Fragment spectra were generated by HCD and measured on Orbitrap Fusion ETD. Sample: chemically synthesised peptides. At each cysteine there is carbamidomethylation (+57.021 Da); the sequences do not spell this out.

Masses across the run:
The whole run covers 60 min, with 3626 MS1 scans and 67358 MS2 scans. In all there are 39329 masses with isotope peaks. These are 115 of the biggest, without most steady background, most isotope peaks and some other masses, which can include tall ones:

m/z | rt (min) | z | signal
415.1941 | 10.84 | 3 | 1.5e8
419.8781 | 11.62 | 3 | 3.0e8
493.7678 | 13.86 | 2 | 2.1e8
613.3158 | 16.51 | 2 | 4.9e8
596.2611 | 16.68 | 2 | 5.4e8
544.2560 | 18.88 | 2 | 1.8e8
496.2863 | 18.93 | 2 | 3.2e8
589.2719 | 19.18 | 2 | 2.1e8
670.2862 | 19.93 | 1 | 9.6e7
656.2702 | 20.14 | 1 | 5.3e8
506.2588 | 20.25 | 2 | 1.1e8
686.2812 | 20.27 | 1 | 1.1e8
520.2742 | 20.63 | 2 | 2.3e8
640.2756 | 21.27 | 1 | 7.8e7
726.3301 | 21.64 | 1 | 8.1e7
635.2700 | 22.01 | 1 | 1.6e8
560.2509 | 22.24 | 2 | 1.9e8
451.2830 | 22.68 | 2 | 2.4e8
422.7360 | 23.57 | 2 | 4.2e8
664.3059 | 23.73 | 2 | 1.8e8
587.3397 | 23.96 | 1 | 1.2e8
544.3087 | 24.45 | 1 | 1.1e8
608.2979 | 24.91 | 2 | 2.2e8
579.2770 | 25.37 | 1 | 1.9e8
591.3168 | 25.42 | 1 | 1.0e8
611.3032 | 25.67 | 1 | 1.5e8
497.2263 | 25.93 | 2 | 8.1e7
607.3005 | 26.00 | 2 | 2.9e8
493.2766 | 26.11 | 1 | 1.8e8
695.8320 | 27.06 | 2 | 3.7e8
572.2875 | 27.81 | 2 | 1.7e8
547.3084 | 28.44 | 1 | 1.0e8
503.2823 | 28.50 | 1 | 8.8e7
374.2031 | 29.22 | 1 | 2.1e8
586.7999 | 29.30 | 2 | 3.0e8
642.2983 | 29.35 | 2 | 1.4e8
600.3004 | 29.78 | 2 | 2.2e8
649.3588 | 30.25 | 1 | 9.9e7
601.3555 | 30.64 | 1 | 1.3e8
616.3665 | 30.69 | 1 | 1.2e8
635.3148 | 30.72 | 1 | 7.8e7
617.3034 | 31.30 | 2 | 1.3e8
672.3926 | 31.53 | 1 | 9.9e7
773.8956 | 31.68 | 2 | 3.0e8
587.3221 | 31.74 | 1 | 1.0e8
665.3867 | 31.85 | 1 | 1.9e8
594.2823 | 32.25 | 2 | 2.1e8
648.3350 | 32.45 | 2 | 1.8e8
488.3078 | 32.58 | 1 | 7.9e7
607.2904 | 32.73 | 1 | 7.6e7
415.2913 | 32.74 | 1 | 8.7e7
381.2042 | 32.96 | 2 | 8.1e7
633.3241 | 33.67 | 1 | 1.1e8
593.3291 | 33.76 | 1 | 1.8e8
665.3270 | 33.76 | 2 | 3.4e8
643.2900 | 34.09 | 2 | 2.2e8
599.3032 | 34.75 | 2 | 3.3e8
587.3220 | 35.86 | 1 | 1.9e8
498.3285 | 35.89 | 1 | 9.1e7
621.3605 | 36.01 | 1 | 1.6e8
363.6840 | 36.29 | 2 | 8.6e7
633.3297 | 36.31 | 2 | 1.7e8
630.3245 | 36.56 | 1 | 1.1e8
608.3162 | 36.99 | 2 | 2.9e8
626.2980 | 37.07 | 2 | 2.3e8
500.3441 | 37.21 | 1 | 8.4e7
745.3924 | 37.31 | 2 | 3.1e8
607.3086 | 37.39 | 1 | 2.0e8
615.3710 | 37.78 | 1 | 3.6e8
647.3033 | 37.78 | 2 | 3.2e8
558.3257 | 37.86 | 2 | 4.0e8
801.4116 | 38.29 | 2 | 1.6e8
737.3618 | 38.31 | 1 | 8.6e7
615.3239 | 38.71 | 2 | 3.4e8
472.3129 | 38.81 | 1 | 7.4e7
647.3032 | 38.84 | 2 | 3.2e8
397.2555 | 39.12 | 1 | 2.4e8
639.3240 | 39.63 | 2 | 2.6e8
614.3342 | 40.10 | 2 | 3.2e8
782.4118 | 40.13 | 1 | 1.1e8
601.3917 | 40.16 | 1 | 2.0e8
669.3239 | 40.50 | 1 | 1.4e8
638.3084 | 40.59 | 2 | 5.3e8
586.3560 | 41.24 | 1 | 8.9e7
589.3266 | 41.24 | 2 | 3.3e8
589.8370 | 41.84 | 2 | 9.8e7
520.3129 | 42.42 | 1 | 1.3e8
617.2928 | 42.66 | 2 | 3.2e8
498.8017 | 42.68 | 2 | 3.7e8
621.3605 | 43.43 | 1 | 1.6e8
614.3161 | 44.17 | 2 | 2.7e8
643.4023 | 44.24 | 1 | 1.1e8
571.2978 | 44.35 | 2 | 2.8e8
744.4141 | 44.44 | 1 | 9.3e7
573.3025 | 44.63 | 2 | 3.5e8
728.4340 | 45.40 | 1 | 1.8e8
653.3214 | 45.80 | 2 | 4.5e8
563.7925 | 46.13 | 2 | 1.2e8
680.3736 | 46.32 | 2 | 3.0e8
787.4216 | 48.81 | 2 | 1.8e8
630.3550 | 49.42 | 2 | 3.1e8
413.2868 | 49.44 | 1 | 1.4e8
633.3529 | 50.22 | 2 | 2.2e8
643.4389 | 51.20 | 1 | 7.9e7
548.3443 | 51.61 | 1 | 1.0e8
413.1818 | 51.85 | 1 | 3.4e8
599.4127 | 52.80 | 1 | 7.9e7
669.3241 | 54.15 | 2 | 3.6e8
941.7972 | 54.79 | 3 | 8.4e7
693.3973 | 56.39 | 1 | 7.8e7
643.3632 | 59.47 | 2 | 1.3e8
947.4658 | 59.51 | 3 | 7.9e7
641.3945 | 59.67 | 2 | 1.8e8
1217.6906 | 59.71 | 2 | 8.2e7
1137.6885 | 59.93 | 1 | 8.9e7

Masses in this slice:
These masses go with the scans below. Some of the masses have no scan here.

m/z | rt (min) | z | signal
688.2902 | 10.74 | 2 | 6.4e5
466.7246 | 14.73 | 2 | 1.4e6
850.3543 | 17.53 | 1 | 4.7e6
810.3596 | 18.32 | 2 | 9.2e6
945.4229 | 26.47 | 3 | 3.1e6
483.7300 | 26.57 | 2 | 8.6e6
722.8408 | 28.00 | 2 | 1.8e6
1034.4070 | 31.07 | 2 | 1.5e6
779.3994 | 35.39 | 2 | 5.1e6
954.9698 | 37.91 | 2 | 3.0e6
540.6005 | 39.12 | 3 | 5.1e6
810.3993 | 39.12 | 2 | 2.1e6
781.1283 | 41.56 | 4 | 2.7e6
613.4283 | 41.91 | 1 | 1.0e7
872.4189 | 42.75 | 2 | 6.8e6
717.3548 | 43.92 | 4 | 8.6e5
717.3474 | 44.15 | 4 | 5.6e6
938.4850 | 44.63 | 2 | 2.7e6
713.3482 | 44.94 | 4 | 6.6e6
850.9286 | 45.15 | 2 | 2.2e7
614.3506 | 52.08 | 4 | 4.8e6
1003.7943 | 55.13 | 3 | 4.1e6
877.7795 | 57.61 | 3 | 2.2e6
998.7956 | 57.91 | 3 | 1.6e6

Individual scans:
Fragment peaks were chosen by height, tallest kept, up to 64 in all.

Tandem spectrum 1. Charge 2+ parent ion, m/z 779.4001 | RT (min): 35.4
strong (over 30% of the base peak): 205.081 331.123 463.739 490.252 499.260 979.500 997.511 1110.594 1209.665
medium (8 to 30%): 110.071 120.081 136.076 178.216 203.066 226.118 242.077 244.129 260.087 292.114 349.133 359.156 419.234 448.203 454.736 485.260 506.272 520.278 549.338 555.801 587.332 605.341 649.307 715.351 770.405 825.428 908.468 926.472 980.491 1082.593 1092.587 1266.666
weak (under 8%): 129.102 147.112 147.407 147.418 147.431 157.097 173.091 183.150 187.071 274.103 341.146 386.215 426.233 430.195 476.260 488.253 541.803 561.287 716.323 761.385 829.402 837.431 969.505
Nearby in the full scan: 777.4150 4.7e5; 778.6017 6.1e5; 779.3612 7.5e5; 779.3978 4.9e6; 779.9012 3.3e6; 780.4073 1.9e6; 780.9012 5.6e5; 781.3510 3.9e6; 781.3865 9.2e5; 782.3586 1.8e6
Annotation: 205.08 = y2, 292.11 = y3, 349.13 = y4, 448.20 = y5, 561.29 = y6, 506.27 = b5, 605.34 = b6, 825.43 = b8, 926.47 = b9, 463.74 = b9^2+, 997.51 = b10, 499.26 = b10^2+, 1110.59 = b11, 555.80 = b11^2+, 1209.67 = b12, 187.07 = y2-18, 274.10 = y3-18, 331.12 = y4-18, 430.20 = y5-18, 587.33 = b6-18, 908.47 = b9-18, 454.74 = b9-18^2+, 979.50 = b10-18, 490.25 = b10-18^2+, 1092.59 = b11-18, 969.51 = a10, 1082.59 = a11, 129.10 = VG-28 internal, 157.10 = VG internal, 173.09 = TA internal, 203.07 = SD internal, 226.12 = SVG-18 internal, 242.08 = GSD-18 internal, 244.13 = SVG internal, 260.09 = GSD internal, 359.16 = VGSD internal, 110.07 = imm H, 136.08 = imm Y, 980.49 = b10-18 iso1
Best candidate: APLHSVGYTALVGSDA (99%)

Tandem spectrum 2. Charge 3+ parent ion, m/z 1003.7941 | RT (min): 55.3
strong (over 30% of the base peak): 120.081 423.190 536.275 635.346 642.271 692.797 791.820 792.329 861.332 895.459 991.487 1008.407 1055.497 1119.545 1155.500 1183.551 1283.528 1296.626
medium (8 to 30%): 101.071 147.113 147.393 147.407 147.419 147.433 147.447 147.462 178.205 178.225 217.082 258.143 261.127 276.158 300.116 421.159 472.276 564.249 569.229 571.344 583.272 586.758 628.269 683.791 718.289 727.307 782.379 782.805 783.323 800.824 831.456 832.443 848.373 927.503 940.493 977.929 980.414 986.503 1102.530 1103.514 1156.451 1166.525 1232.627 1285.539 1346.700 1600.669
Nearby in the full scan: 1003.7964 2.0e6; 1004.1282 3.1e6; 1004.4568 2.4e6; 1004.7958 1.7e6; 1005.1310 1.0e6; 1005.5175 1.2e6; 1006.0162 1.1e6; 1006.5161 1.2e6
Annotation: 147.11 = y1, 276.16 = y2, 423.19 = y3, 536.28 = y4, 635.35 = y5, 782.38 = y6, 895.46 = y7, 1055.50 = y8, 1183.55 = y9, 1296.63 = y10, 217.08 = b2, 569.23 = b6, 861.33 = b8, 1008.41 = b9, 1155.50 = b10, 1283.53 = b11, 642.27 = b11^2+, 692.80 = b12^2+, 1600.67 = b14, 800.82 = b14^2+, 977.93 = b17^2+, 258.14 = y2-18, 472.28 = y4-64, 571.34 = y5-64, 831.46 = y7-64, 991.49 = y8-64, 1119.55 = y9-64, 1166.53 = y9-17, 583.27 = y9-18^2+, 1232.63 = y10-64, 683.79 = b12-18^2+, 727.31 = b13-18^2+, 791.82 = b14-18^2+, 792.33 = b14-17^2+, 848.37 = b15-18^2+, 980.41 = a9, 261.13 = LM[Oxidation] internal, 421.16 = CLM[Oxidation] internal, 101.07 = imm Q, 120.08 = imm F
Best candidate: SEGAHSYEFFQTSELLQCLM[Oxidation]VLM[Oxidation]EK (99%)

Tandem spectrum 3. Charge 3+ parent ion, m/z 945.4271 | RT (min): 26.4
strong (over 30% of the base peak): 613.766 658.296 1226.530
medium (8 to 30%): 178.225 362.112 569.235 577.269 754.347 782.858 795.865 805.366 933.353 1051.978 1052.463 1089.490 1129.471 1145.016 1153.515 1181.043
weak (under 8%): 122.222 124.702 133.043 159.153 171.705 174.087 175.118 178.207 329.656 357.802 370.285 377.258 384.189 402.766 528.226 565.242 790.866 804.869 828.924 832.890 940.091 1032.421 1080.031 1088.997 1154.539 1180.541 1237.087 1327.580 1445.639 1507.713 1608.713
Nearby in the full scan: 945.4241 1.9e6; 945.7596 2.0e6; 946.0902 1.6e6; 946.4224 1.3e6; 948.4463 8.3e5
Annotation: 175.12 = y1, 658.30 = y5, 329.66 = y5^2+, 933.35 = y7, 1032.42 = y8, 1129.47 = y9, 565.24 = y9^2+, 1226.53 = y10, 613.77 = y10^2+, 1327.58 = y11, 1051.98 = y19^2+, 1145.02 = y20^2+, 1180.54 = y21^2+, 1237.09 = y22^2+, 362.11 = b3, 1153.52 = b10, 577.27 = b10^2+, 754.35 = b14^2+, 1608.71 = b15, 804.87 = b15^2+, 1089.00 = b20^2+, 384.19 = y3-17, 528.23 = b5-18, 795.87 = b15-18^2+, 174.09 = a2, 569.24 = PPVCD internal, 133.04 = imm C(cam), 1052.46 = y19^2+ iso1, 1181.04 = y21^2+ iso1
Best candidate: NSCLAWHRGAPAGETPPVCDPCPER (99%)

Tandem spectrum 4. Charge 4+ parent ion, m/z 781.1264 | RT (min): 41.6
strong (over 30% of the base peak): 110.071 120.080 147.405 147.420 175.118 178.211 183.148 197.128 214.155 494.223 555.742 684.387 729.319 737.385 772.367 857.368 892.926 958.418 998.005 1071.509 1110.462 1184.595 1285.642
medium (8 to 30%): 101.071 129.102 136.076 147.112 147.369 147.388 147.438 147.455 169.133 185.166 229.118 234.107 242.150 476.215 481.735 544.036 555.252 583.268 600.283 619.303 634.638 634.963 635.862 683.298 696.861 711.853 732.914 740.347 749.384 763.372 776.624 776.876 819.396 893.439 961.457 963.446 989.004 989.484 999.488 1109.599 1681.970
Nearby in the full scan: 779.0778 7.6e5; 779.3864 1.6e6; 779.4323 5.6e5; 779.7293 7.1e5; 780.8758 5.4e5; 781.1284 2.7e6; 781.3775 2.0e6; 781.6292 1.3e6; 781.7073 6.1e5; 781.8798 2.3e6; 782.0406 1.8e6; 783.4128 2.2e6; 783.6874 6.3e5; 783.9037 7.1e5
Annotation: 175.12 = y1, 600.28 = y4, 729.32 = y5, 857.37 = y6, 958.42 = y7, 1071.51 = y8, 1184.60 = y9, 1285.64 = y10, 711.85 = y11^2+, 819.40 = y13^2+, 892.93 = y14^2+, 998.01 = y16^2+, 242.15 = b2, 737.39 = b6, 989.00 = y16-18^2+, 989.48 = y16-17^2+, 963.45 = b8-17, 481.74 = b8-18^2+, 1110.46 = b9-17, 555.25 = b9-18^2+, 555.74 = b9-17^2+, 101.07 = a1, 214.16 = a2, 776.62 = precursor-18^4+, 776.88 = precursor-17^4+, 110.07 = imm H, 120.08 = imm F, 136.08 = imm Y, 893.44 = y14^2+ iso1
Best candidate: QLMINHENM[Oxidation]PIFSQHTLLTQEFYDR (85%); or QLM[Oxidation]INHENMPIFSQHTLLTQEFYDR (15%)
Same sequence; the site is what is uncertain.

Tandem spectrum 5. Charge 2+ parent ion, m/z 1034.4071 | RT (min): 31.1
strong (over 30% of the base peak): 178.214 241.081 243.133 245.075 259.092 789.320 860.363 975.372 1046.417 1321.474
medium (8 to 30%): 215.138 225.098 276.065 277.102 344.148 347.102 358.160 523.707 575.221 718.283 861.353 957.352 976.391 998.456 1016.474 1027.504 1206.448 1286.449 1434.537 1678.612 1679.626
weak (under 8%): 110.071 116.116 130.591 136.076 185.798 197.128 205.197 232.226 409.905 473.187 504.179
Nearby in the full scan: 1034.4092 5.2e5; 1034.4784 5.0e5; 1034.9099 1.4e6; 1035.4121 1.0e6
Annotation: 277.10 = y2, 225.10 = b2, 718.28 = b6, 789.32 = b7, 860.36 = b8, 975.37 = b9, 1046.42 = b10, 523.71 = b10^2+, 1206.45 = b11, 1321.47 = b12, 1434.54 = b13, 1678.61 = b15, 259.09 = y2-18, 957.35 = b9-18, 215.14 = EI-28 internal, 243.13 = EI internal, 245.08 = DE internal, 276.07 = CD internal, 344.15 = DID internal, 347.10 = DAC internal, 358.16 = IDE internal, 473.19 = DIDE internal, 504.18 = CDID internal, 110.07 = imm H, 136.08 = imm Y, 861.35 = b8 iso1, 976.39 = b9 iso1, 1679.63 = b15 iso1
Best candidate: HSYSQDAADACDIDEIEE (99%)

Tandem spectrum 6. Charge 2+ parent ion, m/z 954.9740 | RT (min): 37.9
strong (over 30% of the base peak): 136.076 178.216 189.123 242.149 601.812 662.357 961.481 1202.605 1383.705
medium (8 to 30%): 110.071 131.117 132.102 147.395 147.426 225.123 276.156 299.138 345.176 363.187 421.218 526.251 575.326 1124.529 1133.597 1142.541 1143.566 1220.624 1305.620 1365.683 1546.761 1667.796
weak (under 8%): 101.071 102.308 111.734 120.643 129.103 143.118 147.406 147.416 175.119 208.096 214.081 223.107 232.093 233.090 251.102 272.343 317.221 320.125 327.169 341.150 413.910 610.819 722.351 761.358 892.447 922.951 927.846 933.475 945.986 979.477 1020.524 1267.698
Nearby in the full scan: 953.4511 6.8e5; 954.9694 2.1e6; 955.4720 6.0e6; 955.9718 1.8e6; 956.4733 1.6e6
Annotation: 132.10 = y1, 189.12 = y2, 276.16 = y3, 363.19 = y4, 526.25 = y5, 1667.80 = y16, 242.15 = b2, 575.33 = b5, 662.36 = b6, 933.48 = b9, 1020.52 = b10, 1133.60 = b11, 1220.62 = b12, 610.82 = b12^2+, 1383.71 = b13, 1546.76 = b14, 345.18 = y4-18, 225.12 = b2-17, 1202.61 = b12-18, 601.81 = b12-18^2+, 1365.68 = b13-18, 945.99 = precursor-18^2+, 214.08 = SSG-18 internal, 223.11 = SY-28 internal, 232.09 = SSG internal, 233.09 = SY-18 internal, 251.10 = SY internal, 421.22 = PVHS internal, 101.07 = imm Q, 110.07 = imm H, 136.08 = imm Y
Best candidate: LQPVHSPSSSLSYYSSGL (99%)

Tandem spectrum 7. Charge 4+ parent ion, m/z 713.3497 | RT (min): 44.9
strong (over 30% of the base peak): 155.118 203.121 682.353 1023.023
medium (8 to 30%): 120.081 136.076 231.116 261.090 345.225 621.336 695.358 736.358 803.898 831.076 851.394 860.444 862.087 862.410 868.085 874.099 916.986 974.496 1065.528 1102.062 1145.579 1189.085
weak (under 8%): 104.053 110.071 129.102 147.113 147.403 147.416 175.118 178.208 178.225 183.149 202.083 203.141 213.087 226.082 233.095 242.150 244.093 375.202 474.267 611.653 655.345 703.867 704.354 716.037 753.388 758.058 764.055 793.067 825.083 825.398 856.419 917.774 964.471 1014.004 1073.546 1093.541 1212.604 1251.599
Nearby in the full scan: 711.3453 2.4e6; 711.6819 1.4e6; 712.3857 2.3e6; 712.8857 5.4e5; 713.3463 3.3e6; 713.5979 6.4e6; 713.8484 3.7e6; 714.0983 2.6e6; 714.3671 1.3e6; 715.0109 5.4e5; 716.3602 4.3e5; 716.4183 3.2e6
Annotation: 175.12 = y1, 345.23 = y3, 474.27 = y4, 621.34 = y5, 736.36 = y6, 851.39 = y7, 964.47 = y8, 1065.53 = y9, 1212.60 = y10, 753.39 = y12^2+, 803.90 = y13^2+, 860.44 = y14^2+, 916.99 = y15^2+, 611.65 = y15^3+, 974.50 = y16^2+, 1023.02 = y17^2+, 682.35 = y17^3+, 1073.55 = y18^2+, 716.04 = y18^3+, 1102.06 = y19^2+, 1145.58 = y20^2+, 764.06 = y20^3+, 831.08 = y22^3+, 874.10 = y23^3+, 917.77 = y24^3+, 231.12 = b2, 1189.09 = b21^2+, 1014.00 = y17-18^2+, 1093.54 = y19-17^2+, 203.12 = a2, 202.08 = NS internal, 213.09 = PD internal, 226.08 = EN-18 internal, 233.10 = ME-28 internal, 244.09 = EN internal, 261.09 = ME internal, 104.05 = imm M, 110.07 = imm H, 120.08 = imm F
Best candidate: VMENSSGTPDILTRHFTIDDFEIGR (99%)

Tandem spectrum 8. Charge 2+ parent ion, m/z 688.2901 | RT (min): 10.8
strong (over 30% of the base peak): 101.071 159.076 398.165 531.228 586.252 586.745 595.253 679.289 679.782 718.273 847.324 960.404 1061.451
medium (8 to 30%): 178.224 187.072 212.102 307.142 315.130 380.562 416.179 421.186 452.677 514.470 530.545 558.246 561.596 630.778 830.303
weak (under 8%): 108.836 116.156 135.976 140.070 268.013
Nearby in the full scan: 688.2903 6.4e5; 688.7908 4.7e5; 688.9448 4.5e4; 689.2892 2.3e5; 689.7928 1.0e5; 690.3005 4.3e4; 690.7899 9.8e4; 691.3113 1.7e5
Annotation: 307.14 = y2, 421.19 = y3, 558.25 = y4, 718.27 = y5, 847.32 = y6, 960.40 = y7, 1061.45 = y8, 531.23 = y8^2+, 595.25 = y9^2+, 630.78 = y10^2+, 187.07 = b2, 315.13 = b3, 416.18 = b4, 830.30 = y6-17, 586.25 = y9-18^2+, 586.75 = y9-17^2+, 398.17 = b4-18, 159.08 = a2, 679.29 = precursor-18^2+, 679.78 = precursor-17^2+, 101.07 = imm Q
Best candidate: DAQTIECHNCK (99%)

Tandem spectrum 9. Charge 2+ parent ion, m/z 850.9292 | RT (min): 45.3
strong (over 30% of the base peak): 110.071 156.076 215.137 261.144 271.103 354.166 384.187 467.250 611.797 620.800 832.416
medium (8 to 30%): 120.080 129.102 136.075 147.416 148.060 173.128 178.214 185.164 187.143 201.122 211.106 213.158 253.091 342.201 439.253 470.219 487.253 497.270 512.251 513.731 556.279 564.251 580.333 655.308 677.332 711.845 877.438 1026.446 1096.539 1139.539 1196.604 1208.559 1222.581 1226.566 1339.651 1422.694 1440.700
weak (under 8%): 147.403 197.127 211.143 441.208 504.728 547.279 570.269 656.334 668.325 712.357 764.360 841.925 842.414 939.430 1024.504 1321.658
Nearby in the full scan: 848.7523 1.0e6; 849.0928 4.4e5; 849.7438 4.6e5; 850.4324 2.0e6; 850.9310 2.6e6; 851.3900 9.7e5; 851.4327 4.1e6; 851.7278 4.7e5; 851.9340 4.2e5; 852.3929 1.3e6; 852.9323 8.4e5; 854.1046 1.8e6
Annotation: 148.06 = y1, 261.14 = y2, 677.33 = y6, 201.12 = b2, 764.36 = b7, 877.44 = b8, 1024.50 = b9, 1139.54 = b10, 570.27 = b10^2+, 1226.57 = b11, 1339.65 = b12, 1440.70 = b13, 1208.56 = b11-18, 1321.66 = b12-18, 1422.69 = b13-18, 711.85 = b13-18^2+, 173.13 = a2, 841.93 = precursor-18^2+, 842.41 = precursor-17^2+, 564.25 = PNQSH internal, 110.07 = imm H, 120.08 = imm F, 712.36 = b13-18^2+ iso1
Best candidate: LSPNQSHLFDSLTLE (99%)

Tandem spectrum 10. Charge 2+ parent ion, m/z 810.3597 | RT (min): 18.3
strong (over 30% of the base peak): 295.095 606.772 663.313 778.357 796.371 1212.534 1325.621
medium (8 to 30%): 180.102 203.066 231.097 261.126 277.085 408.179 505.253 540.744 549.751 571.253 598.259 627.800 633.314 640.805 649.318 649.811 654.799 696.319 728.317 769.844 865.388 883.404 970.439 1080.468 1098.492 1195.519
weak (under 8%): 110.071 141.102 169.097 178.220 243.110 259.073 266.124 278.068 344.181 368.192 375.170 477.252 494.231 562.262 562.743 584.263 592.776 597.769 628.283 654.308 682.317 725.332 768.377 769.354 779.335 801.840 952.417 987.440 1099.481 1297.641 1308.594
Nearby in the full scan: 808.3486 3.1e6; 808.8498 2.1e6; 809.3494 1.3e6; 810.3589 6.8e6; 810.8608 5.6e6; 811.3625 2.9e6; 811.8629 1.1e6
Annotation: 295.10 = y2, 408.18 = y3, 169.10 = b2, 368.19 = b4, 505.25 = b5, 633.31 = b6, 796.37 = b7, 883.40 = b8, 970.44 = b9, 1098.49 = b10, 549.75 = b10^2+, 1212.53 = b11, 606.77 = b11^2+, 1325.62 = b12, 663.31 = b12^2+, 231.10 = y2-64, 277.09 = y2-18, 344.18 = y3-64, 778.36 = b7-18, 865.39 = b8-18, 952.42 = b9-18, 540.74 = b10-18^2+, 1195.52 = b11-17, 597.77 = b11-18^2+, 598.26 = b11-17^2+, 1308.59 = b12-17, 654.31 = b12-18^2+, 654.80 = b12-17^2+, 728.32 = b13-17^2+, 141.10 = a2, 477.25 = a5, 768.38 = a7, 1297.64 = a12, 801.84 = precursor-17^2+, 243.11 = QN internal, 261.13 = LM[Oxidation] internal, 266.12 = QH internal, 375.17 = NLM[Oxidation] internal, 725.33 = PAQHQY internal, 110.07 = imm H, 1099.48 = b10 iso1
Best candidate: APAQHQYSSQNLM[Oxidation]E (99%)

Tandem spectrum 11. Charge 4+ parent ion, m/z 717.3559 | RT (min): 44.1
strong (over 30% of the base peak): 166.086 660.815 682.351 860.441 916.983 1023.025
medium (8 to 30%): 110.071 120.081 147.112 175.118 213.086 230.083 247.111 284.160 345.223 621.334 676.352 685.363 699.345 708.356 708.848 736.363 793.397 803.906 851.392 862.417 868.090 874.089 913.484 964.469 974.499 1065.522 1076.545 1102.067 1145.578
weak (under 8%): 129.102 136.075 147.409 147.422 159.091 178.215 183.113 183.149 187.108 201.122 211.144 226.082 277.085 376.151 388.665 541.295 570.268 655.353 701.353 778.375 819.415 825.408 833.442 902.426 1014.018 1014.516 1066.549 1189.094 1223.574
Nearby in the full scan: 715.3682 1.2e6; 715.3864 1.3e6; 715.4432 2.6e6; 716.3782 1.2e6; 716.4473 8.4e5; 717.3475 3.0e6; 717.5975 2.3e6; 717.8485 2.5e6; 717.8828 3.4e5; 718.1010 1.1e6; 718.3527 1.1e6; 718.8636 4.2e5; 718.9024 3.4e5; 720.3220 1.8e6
Against scan 7, this peptide measures about 16.02 Da heavier. Shared peaks include that scan's y14^2+, y15^2+, y16^2+, y17^2+, y17^3+, y19^2+, y20^2+ and y23^3+.
Annotation: 175.12 = y1, 345.22 = y3, 621.33 = y5, 736.36 = y6, 851.39 = y7, 964.47 = y8, 1065.52 = y9, 803.91 = y13^2+, 860.44 = y14^2+, 916.98 = y15^2+, 974.50 = y16^2+, 1023.03 = y17^2+, 682.35 = y17^3+, 1102.07 = y19^2+, 1145.58 = y20^2+, 1189.09 = y21^2+, 874.09 = y23^3+, 247.11 = b2, 376.15 = b3, 1014.02 = y17-18^2+, 1014.52 = y17-17^2+, 183.11 = b2-64, 701.35 = precursor-64^4+, 213.09 = PD internal, 277.09 = M[Oxidation]E internal, 110.07 = imm H, 120.08 = imm F
Best candidate: VM[Oxidation]ENSSGTPDILTRHFTIDDFEIGR (90%)

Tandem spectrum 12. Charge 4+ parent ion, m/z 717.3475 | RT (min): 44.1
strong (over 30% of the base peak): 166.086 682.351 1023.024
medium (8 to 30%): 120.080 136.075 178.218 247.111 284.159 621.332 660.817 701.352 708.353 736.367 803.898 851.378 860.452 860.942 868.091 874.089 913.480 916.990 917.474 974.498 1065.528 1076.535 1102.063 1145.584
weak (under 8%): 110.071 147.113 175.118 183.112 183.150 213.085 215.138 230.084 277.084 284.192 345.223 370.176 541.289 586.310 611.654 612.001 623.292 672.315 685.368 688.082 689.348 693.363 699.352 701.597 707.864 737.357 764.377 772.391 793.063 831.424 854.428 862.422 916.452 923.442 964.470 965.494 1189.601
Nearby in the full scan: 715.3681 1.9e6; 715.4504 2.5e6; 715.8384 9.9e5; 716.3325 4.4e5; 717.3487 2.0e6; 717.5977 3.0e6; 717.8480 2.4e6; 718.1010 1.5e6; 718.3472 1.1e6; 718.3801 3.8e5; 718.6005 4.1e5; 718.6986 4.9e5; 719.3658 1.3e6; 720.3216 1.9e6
Same precursor as scan 11 and at about the same time. Shared peaks include that scan's y14^2+, y15^2+, y16^2+, y17^2+, y17^3+, y19^2+, y20^2+ and y23^3+.
Annotation: 175.12 = y1, 345.22 = y3, 621.33 = y5, 736.37 = y6, 851.38 = y7, 964.47 = y8, 1065.53 = y9, 803.90 = y13^2+, 860.45 = y14^2+, 916.99 = y15^2+, 611.65 = y15^3+, 974.50 = y16^2+, 1023.02 = y17^2+, 682.35 = y17^3+, 1102.06 = y19^2+, 1145.58 = y20^2+, 793.06 = y21^3+, 874.09 = y23^3+, 247.11 = b2, 965.49 = y16-18^2+, 183.11 = b2-64, 701.35 = precursor-64^4+, 213.09 = PD internal, 215.14 = LT internal, 277.08 = M[Oxidation]E internal, 110.07 = imm H, 120.08 = imm F, 701.60 = precursor-64^4+ iso1, 860.94 = y14^2+ iso1
Best candidate: VM[Oxidation]ENSSGTPDILTRHFTIDDFEIGR (99%)

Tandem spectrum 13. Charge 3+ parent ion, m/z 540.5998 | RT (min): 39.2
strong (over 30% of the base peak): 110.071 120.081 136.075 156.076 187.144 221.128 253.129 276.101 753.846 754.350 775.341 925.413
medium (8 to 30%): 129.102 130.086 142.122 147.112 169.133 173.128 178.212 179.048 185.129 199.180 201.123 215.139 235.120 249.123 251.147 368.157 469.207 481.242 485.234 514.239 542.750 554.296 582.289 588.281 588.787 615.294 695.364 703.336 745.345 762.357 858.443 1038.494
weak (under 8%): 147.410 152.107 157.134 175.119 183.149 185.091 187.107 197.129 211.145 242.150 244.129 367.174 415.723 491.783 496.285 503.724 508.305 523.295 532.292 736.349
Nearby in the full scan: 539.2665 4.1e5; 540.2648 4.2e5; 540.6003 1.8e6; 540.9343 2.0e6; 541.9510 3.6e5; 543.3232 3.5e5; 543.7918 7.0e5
Annotation: 156.08 = y1, 253.13 = y2, 367.17 = y3, 514.24 = y4, 615.29 = y5, 762.36 = y6, 925.41 = y7, 1038.49 = y8, 588.28 = y9^2+, 703.34 = y11^2+, 753.85 = y12^2+, 215.14 = b2, 582.29 = b5, 695.36 = b6, 858.44 = b7, 235.12 = y2-18, 745.35 = y6-17, 197.13 = b2-18, 187.14 = a2, 554.30 = a5, 221.13 = FT-28 internal, 249.12 = FT internal, 251.15 = HL internal, 368.16 = TEH internal, 469.21 = TTEH internal, 481.24 = TEHL internal, 110.07 = imm H, 120.08 = imm F, 136.08 = imm Y, 754.35 = y12^2+ iso1
Best candidate: LTTEHLYFTFNPH (99%)

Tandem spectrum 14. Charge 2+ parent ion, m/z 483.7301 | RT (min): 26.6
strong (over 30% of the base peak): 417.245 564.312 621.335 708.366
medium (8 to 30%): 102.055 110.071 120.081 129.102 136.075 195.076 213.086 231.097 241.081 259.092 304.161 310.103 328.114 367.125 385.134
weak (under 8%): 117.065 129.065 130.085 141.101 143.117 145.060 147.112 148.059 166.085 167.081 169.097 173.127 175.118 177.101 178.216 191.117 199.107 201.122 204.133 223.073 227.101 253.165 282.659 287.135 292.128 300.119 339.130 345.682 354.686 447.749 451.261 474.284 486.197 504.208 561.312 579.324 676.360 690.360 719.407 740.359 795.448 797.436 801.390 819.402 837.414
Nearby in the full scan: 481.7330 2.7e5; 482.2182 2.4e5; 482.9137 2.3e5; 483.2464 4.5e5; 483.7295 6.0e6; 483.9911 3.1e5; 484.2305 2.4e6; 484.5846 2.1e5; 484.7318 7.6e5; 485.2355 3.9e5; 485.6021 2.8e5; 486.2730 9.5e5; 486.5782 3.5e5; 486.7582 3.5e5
Annotation: 148.06 = y1, 304.16 = y2, 417.25 = y3, 564.31 = y4, 282.66 = y4^2+, 621.34 = y5, 708.37 = y6, 354.69 = y6^2+, 837.41 = y7, 259.09 = b2, 819.40 = b7, 287.14 = y2-17, 690.36 = y6-18, 345.68 = y6-18^2+, 241.08 = b2-18, 328.11 = b3-18, 385.13 = b4-18, 801.39 = b7-18, 102.06 = a1, 231.10 = a2, 117.07 = SG-28 internal, 145.06 = SG internal, 292.13 = SGF internal, 474.28 = GFLR internal, 120.08 = imm F
Best candidate: EESGFLRE (99%)

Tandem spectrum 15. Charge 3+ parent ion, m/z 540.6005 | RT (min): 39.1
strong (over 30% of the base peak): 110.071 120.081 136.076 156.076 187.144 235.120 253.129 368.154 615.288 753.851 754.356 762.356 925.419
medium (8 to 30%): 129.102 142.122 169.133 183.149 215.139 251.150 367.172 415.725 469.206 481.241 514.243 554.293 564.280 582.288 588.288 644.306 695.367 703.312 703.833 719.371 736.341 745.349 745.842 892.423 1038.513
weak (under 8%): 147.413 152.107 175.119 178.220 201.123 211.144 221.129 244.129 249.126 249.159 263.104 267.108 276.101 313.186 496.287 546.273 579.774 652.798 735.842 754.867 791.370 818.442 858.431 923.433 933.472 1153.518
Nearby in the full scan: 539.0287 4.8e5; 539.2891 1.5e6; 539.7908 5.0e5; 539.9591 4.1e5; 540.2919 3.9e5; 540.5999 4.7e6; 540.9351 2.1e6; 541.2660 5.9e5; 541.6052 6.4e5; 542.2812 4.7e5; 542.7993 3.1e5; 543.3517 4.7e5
The same precursor as scan 13 and at about the same time. Recurring here: scan 13's y3, y4, y5, y6, y7, y8, y9^2+ and y12^2+.
Annotation: 156.08 = y1, 253.13 = y2, 367.17 = y3, 514.24 = y4, 615.29 = y5, 762.36 = y6, 925.42 = y7, 1038.51 = y8, 588.29 = y9^2+, 652.80 = y10^2+, 753.85 = y12^2+, 215.14 = b2, 582.29 = b5, 695.37 = b6, 858.43 = b7, 235.12 = y2-18, 579.77 = y9-17^2+, 564.28 = b5-18, 187.14 = a2, 554.29 = a5, 221.13 = FT-28 internal, 249.13 = FT internal, 251.15 = HL internal, 267.11 = EH internal, 368.15 = TEH internal, 469.21 = TTEH internal, 481.24 = TEHL internal, 110.07 = imm H, 120.08 = imm F, 136.08 = imm Y, 754.36 = y12^2+ iso1, 754.87 = y12^2+ iso2
Best candidate: LTTEHLYFTFNPH (99%)

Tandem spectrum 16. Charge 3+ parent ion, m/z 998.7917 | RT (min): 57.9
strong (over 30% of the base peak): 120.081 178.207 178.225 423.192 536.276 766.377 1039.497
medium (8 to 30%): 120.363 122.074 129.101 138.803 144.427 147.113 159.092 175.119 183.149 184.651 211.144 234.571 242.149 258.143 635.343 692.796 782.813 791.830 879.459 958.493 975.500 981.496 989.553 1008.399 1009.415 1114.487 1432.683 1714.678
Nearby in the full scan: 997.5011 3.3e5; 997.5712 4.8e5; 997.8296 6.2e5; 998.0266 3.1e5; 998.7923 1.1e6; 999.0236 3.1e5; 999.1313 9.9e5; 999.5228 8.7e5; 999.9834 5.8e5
Annotation: 147.11 = y1, 423.19 = y3, 536.28 = y4, 635.34 = y5, 766.38 = y6, 879.46 = y7, 1039.50 = y8, 1008.40 = b9, 692.80 = b12^2+, 129.10 = y1-18, 258.14 = y2-18, 975.50 = y8-64, 791.83 = b14-18^2+, 120.08 = imm F, 1009.42 = b9 iso1
Best candidate: SEGAHSYEFFQTSELLQ[Deamidated]CLMVLM[Oxidation]EK (35%); or SEGAHSYEFFQTSELLQCLMVLM[Oxidation]EK isolated at M+1 (35%); or SEGAHSYEFFQ[Deamidated]TSELLQCLMVLM[Oxidation]EK (20%)
The extra dalton could be deamidation or an isotope peak.

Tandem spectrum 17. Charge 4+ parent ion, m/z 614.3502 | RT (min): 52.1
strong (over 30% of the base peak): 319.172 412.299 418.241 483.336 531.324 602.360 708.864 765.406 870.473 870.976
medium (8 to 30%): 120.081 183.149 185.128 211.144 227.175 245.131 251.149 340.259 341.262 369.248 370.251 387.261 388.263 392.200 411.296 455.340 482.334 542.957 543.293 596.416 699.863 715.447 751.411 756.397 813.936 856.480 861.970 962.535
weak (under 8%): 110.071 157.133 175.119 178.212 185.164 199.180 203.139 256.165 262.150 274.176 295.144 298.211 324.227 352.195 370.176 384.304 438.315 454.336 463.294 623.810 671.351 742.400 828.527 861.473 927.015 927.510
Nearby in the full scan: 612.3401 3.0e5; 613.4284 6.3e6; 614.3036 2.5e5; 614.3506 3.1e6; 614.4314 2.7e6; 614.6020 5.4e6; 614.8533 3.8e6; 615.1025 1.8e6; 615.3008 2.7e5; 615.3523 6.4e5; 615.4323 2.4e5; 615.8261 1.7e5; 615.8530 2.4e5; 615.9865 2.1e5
Annotation: no ion series assigned
Best candidate: not identified

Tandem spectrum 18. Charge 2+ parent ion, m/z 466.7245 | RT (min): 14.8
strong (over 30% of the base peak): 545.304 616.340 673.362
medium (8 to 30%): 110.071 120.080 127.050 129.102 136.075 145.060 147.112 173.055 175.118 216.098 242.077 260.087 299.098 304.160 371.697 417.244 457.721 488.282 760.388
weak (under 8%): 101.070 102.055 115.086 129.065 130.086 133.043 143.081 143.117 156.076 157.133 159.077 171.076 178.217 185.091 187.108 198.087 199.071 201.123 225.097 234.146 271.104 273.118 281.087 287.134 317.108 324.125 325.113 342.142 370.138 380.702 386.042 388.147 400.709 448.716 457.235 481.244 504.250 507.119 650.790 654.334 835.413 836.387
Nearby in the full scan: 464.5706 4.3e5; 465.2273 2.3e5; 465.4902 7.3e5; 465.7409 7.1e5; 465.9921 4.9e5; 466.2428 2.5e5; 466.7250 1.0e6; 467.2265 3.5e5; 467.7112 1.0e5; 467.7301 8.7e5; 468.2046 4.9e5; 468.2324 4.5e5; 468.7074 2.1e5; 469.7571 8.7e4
Annotation: 175.12 = y1, 304.16 = y2, 417.24 = y3, 488.28 = y4, 545.30 = y5, 616.34 = y6, 673.36 = y7, 760.39 = y8, 380.70 = y8^2+, 173.06 = b2, 260.09 = b3, 317.11 = b4, 388.15 = b5, 287.13 = y2-17, 371.70 = y8-18^2+, 242.08 = b3-18, 299.10 = b4-18, 370.14 = b5-18, 145.06 = a2, 457.72 = precursor-18^2+, 101.07 = GA-28 internal, 129.07 = GA internal, 198.09 = SGA-18 internal, 216.10 = SGA internal, 273.12 = SGAG internal, 102.06 = imm E
Best candidate: GDSGAGALER (99%)

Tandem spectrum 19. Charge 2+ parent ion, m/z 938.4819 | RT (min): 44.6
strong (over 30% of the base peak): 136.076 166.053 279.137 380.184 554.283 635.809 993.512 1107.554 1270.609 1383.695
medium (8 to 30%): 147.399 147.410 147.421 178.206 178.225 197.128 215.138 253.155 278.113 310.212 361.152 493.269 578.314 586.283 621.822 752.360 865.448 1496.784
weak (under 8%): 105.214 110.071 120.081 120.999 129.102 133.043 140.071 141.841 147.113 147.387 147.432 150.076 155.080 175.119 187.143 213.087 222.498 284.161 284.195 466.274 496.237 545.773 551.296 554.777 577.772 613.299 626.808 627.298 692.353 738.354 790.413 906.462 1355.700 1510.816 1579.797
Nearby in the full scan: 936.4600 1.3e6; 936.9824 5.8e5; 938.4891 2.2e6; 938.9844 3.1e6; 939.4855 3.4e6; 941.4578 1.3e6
Annotation: 166.05 = y1, 279.14 = y2, 380.18 = y3, 493.27 = y4, 551.30 = b6, 752.36 = b8, 865.45 = b9, 993.51 = b10, 1107.55 = b11, 554.28 = b11^2+, 1270.61 = b12, 635.81 = b12^2+, 1383.70 = b13, 692.35 = b13^2+, 1496.78 = b14, 215.14 = y2-64, 545.77 = b11-17^2+, 626.81 = b12-18^2+, 627.30 = b12-17^2+, 790.41 = b15-18^2+, 1355.70 = a13, 278.11 = NY internal, 110.07 = imm H, 136.08 = imm Y, 554.78 = b11^2+ iso1
Best candidate: VVSAHGSNLQNYILTLM[Oxidation] (99%)

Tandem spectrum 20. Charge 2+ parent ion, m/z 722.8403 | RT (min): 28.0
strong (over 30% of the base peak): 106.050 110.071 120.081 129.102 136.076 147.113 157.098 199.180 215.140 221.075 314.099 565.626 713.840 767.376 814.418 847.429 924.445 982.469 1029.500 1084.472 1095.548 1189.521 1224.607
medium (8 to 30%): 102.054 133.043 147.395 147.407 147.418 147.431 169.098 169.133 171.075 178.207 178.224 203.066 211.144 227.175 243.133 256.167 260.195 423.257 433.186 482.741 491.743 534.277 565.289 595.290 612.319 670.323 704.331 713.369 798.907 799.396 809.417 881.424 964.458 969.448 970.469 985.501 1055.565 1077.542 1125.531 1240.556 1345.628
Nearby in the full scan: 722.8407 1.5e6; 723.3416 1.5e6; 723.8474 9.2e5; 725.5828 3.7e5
Annotation: 106.05 = y1, 221.08 = y2, 1029.50 = y10, 1189.52 = y11, 1345.63 = y13, 157.10 = b2, 256.17 = b3, 767.38 = b7, 881.42 = b9, 982.47 = b10, 491.74 = b10^2+, 1095.55 = b11, 1224.61 = b12, 670.32 = b13^2+, 203.07 = y2-18, 612.32 = b6-18, 964.46 = b10-18, 482.74 = b10-18^2+, 1077.54 = b11-18, 129.10 = a2, 713.84 = precursor-18^2+, 215.14 = TL internal, 243.13 = LE internal, 102.05 = imm E, 110.07 = imm H, 133.04 = imm C(cam)
Best candidate: VGVCTLHGGTLEDS (99%)

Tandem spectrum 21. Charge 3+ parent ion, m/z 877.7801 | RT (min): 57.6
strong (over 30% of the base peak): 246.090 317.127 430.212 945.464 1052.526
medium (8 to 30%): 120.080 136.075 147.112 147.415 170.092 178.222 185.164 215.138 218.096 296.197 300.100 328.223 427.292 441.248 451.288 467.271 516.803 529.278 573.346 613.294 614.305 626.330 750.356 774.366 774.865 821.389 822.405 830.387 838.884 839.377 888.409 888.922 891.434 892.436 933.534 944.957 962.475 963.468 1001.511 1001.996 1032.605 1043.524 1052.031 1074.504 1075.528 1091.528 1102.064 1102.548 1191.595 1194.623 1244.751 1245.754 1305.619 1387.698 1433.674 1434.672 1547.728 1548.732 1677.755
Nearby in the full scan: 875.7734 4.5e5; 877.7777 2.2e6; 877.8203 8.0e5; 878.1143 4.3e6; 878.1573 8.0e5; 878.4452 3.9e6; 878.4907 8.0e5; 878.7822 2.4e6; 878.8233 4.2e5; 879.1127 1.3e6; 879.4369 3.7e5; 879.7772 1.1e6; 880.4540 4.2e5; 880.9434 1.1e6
Annotation: 147.11 = y1, 441.25 = y3, 613.29 = y5, 750.36 = y6, 821.39 = y7, 892.44 = y8, 963.47 = y9, 1091.53 = y10, 1305.62 = y12, 1433.67 = y14, 1547.73 = y15, 774.37 = y15^2+, 838.88 = y16^2+, 888.41 = y17^2+, 944.96 = y18^2+, 1001.51 = y19^2+, 1052.03 = y20^2+, 246.09 = b2, 317.13 = b3, 430.21 = b4, 529.28 = b5, 945.46 = y9-18, 1074.50 = y10-17, 1043.52 = y20-17^2+, 300.10 = b3-17, 218.10 = a2, 215.14 = TL internal, 328.22 = TLL internal, 427.29 = LVTL internal, 120.08 = imm F, 614.31 = y5 iso1, 774.87 = y15^2+ iso1, 822.41 = y7 iso1, 888.92 = y17^2+ iso1, 1002.00 = y19^2+ iso1, 1052.53 = y20^2+ iso1, 1434.67 = y14 iso1, 1548.73 = y15 iso1
Best candidate: NMALVTLLVENGADVQAAAHGDFFK (99%)

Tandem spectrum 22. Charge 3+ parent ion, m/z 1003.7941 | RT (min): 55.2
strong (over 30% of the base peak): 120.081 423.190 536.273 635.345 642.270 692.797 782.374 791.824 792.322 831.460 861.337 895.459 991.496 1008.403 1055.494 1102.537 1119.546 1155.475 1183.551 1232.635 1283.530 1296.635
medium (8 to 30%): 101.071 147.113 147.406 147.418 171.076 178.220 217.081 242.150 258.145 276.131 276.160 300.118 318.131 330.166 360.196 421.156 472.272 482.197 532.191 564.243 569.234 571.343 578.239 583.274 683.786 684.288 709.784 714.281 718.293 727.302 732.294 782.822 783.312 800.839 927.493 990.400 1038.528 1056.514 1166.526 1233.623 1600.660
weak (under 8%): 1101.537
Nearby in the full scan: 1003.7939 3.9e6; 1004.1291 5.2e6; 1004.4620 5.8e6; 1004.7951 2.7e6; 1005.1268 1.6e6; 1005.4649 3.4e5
The same precursor as scan 2 and at about the same time. The peaks in common include that scan's y3, y4, y5, y6, y7, y8, y9 and y10.
Annotation: 147.11 = y1, 276.16 = y2, 423.19 = y3, 536.27 = y4, 635.35 = y5, 782.37 = y6, 895.46 = y7, 1055.49 = y8, 1183.55 = y9, 1296.64 = y10, 217.08 = b2, 482.20 = b5, 569.23 = b6, 732.29 = b7, 861.34 = b8, 1008.40 = b9, 1155.48 = b10, 578.24 = b10^2+, 1283.53 = b11, 642.27 = b11^2+, 692.80 = b12^2+, 1600.66 = b14, 800.84 = b14^2+, 258.15 = y2-18, 472.27 = y4-64, 571.34 = y5-64, 831.46 = y7-64, 991.50 = y8-64, 1119.55 = y9-64, 1166.53 = y9-17, 583.27 = y9-18^2+, 1232.64 = y10-64, 714.28 = b7-18, 990.40 = b9-18, 683.79 = b12-18^2+, 684.29 = b12-17^2+, 727.30 = b13-18^2+, 791.82 = b14-18^2+, 792.32 = b14-17^2+, 242.15 = LQ internal, 276.13 = FQ internal, 300.12 = TSE-18 internal, 318.13 = TSE internal, 330.17 = SEL internal, 360.20 = LM[Oxidation]V internal, 421.16 = CLM[Oxidation] internal, 101.07 = imm Q, 120.08 = imm F, 1056.51 = y8 iso1, 1233.62 = y10-64 iso1
Best candidate: SEGAHSYEFFQTSELLQCLM[Oxidation]VLM[Oxidation]EK (99%)

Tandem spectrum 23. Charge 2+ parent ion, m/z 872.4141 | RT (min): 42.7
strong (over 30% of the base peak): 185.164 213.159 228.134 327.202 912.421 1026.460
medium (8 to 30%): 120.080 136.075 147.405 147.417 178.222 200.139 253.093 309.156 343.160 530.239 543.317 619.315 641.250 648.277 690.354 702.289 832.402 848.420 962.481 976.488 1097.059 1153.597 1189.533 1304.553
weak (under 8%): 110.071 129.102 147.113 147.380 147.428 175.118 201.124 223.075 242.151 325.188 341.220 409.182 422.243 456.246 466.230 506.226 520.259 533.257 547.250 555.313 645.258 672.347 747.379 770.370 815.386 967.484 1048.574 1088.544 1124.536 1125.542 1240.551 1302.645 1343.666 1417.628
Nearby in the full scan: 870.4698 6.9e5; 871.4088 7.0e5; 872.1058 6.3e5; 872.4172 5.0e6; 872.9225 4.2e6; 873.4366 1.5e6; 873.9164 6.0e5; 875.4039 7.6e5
Annotation: 223.08 = y2, 530.24 = y5, 645.26 = y6, 702.29 = y7, 815.39 = y8, 912.42 = y9, 1026.46 = y10, 1189.53 = y11, 1304.55 = y12, 1417.63 = y13, 213.16 = b2, 327.20 = b3, 555.31 = b5, 832.40 = b7, 848.42 = y9-64, 962.48 = y10-64, 1125.54 = y11-64, 1240.55 = y12-64, 185.16 = a2, 200.14 = LN-28 internal, 228.13 = LN internal, 253.09 = DH internal, 325.19 = NPL internal, 341.22 = LNL internal, 343.16 = NLD internal, 409.18 = GDHV internal, 456.25 = LNLD internal, 506.23 = NLDY internal, 619.32 = PLGDHV internal, 110.07 = imm H, 136.08 = imm Y
Best candidate: VLNLDYNPLGDHVAGM[Oxidation] (90%)

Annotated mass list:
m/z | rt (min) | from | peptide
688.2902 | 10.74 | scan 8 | DAQTIECHNCK
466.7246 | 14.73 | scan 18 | GDSGAGALER
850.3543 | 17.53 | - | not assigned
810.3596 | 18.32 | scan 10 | APAQHQYSSQNLM[Oxidation]E
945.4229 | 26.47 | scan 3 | NSCLAWHRGAPAGETPPVCDPCPER
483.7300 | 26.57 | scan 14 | EESGFLRE
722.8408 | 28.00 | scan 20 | VGVCTLHGGTLEDS
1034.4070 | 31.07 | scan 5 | HSYSQDAADACDIDEIEE
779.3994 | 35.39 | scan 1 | APLHSVGYTALVGSDA
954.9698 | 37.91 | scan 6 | LQPVHSPSSSLSYYSSGL
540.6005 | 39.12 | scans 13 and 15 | LTTEHLYFTFNPH
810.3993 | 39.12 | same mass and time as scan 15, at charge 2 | LTTEHLYFTFNPH
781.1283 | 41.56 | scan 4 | QLMINHENM[Oxidation]PIFSQHTLLTQEFYDR (site uncertain)
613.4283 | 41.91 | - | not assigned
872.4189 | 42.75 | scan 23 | VLNLDYNPLGDHVAGM[Oxidation]
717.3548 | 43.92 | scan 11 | VM[Oxidation]ENSSGTPDILTRHFTIDDFEIGR
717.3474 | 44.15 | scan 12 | VM[Oxidation]ENSSGTPDILTRHFTIDDFEIGR
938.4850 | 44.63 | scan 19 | VVSAHGSNLQNYILTLM[Oxidation]
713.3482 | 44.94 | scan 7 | VMENSSGTPDILTRHFTIDDFEIGR
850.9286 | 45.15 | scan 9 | LSPNQSHLFDSLTLE
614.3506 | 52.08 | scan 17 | not assigned
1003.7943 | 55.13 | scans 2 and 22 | SEGAHSYEFFQTSELLQCLM[Oxidation]VLM[Oxidation]EK
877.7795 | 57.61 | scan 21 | NMALVTLLVENGADVQAAAHGDFFK
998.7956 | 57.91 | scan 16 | SEGAHSYEFFQTSELLQ[Deamidated]CLMVLM[Oxidation]EK (uncertain)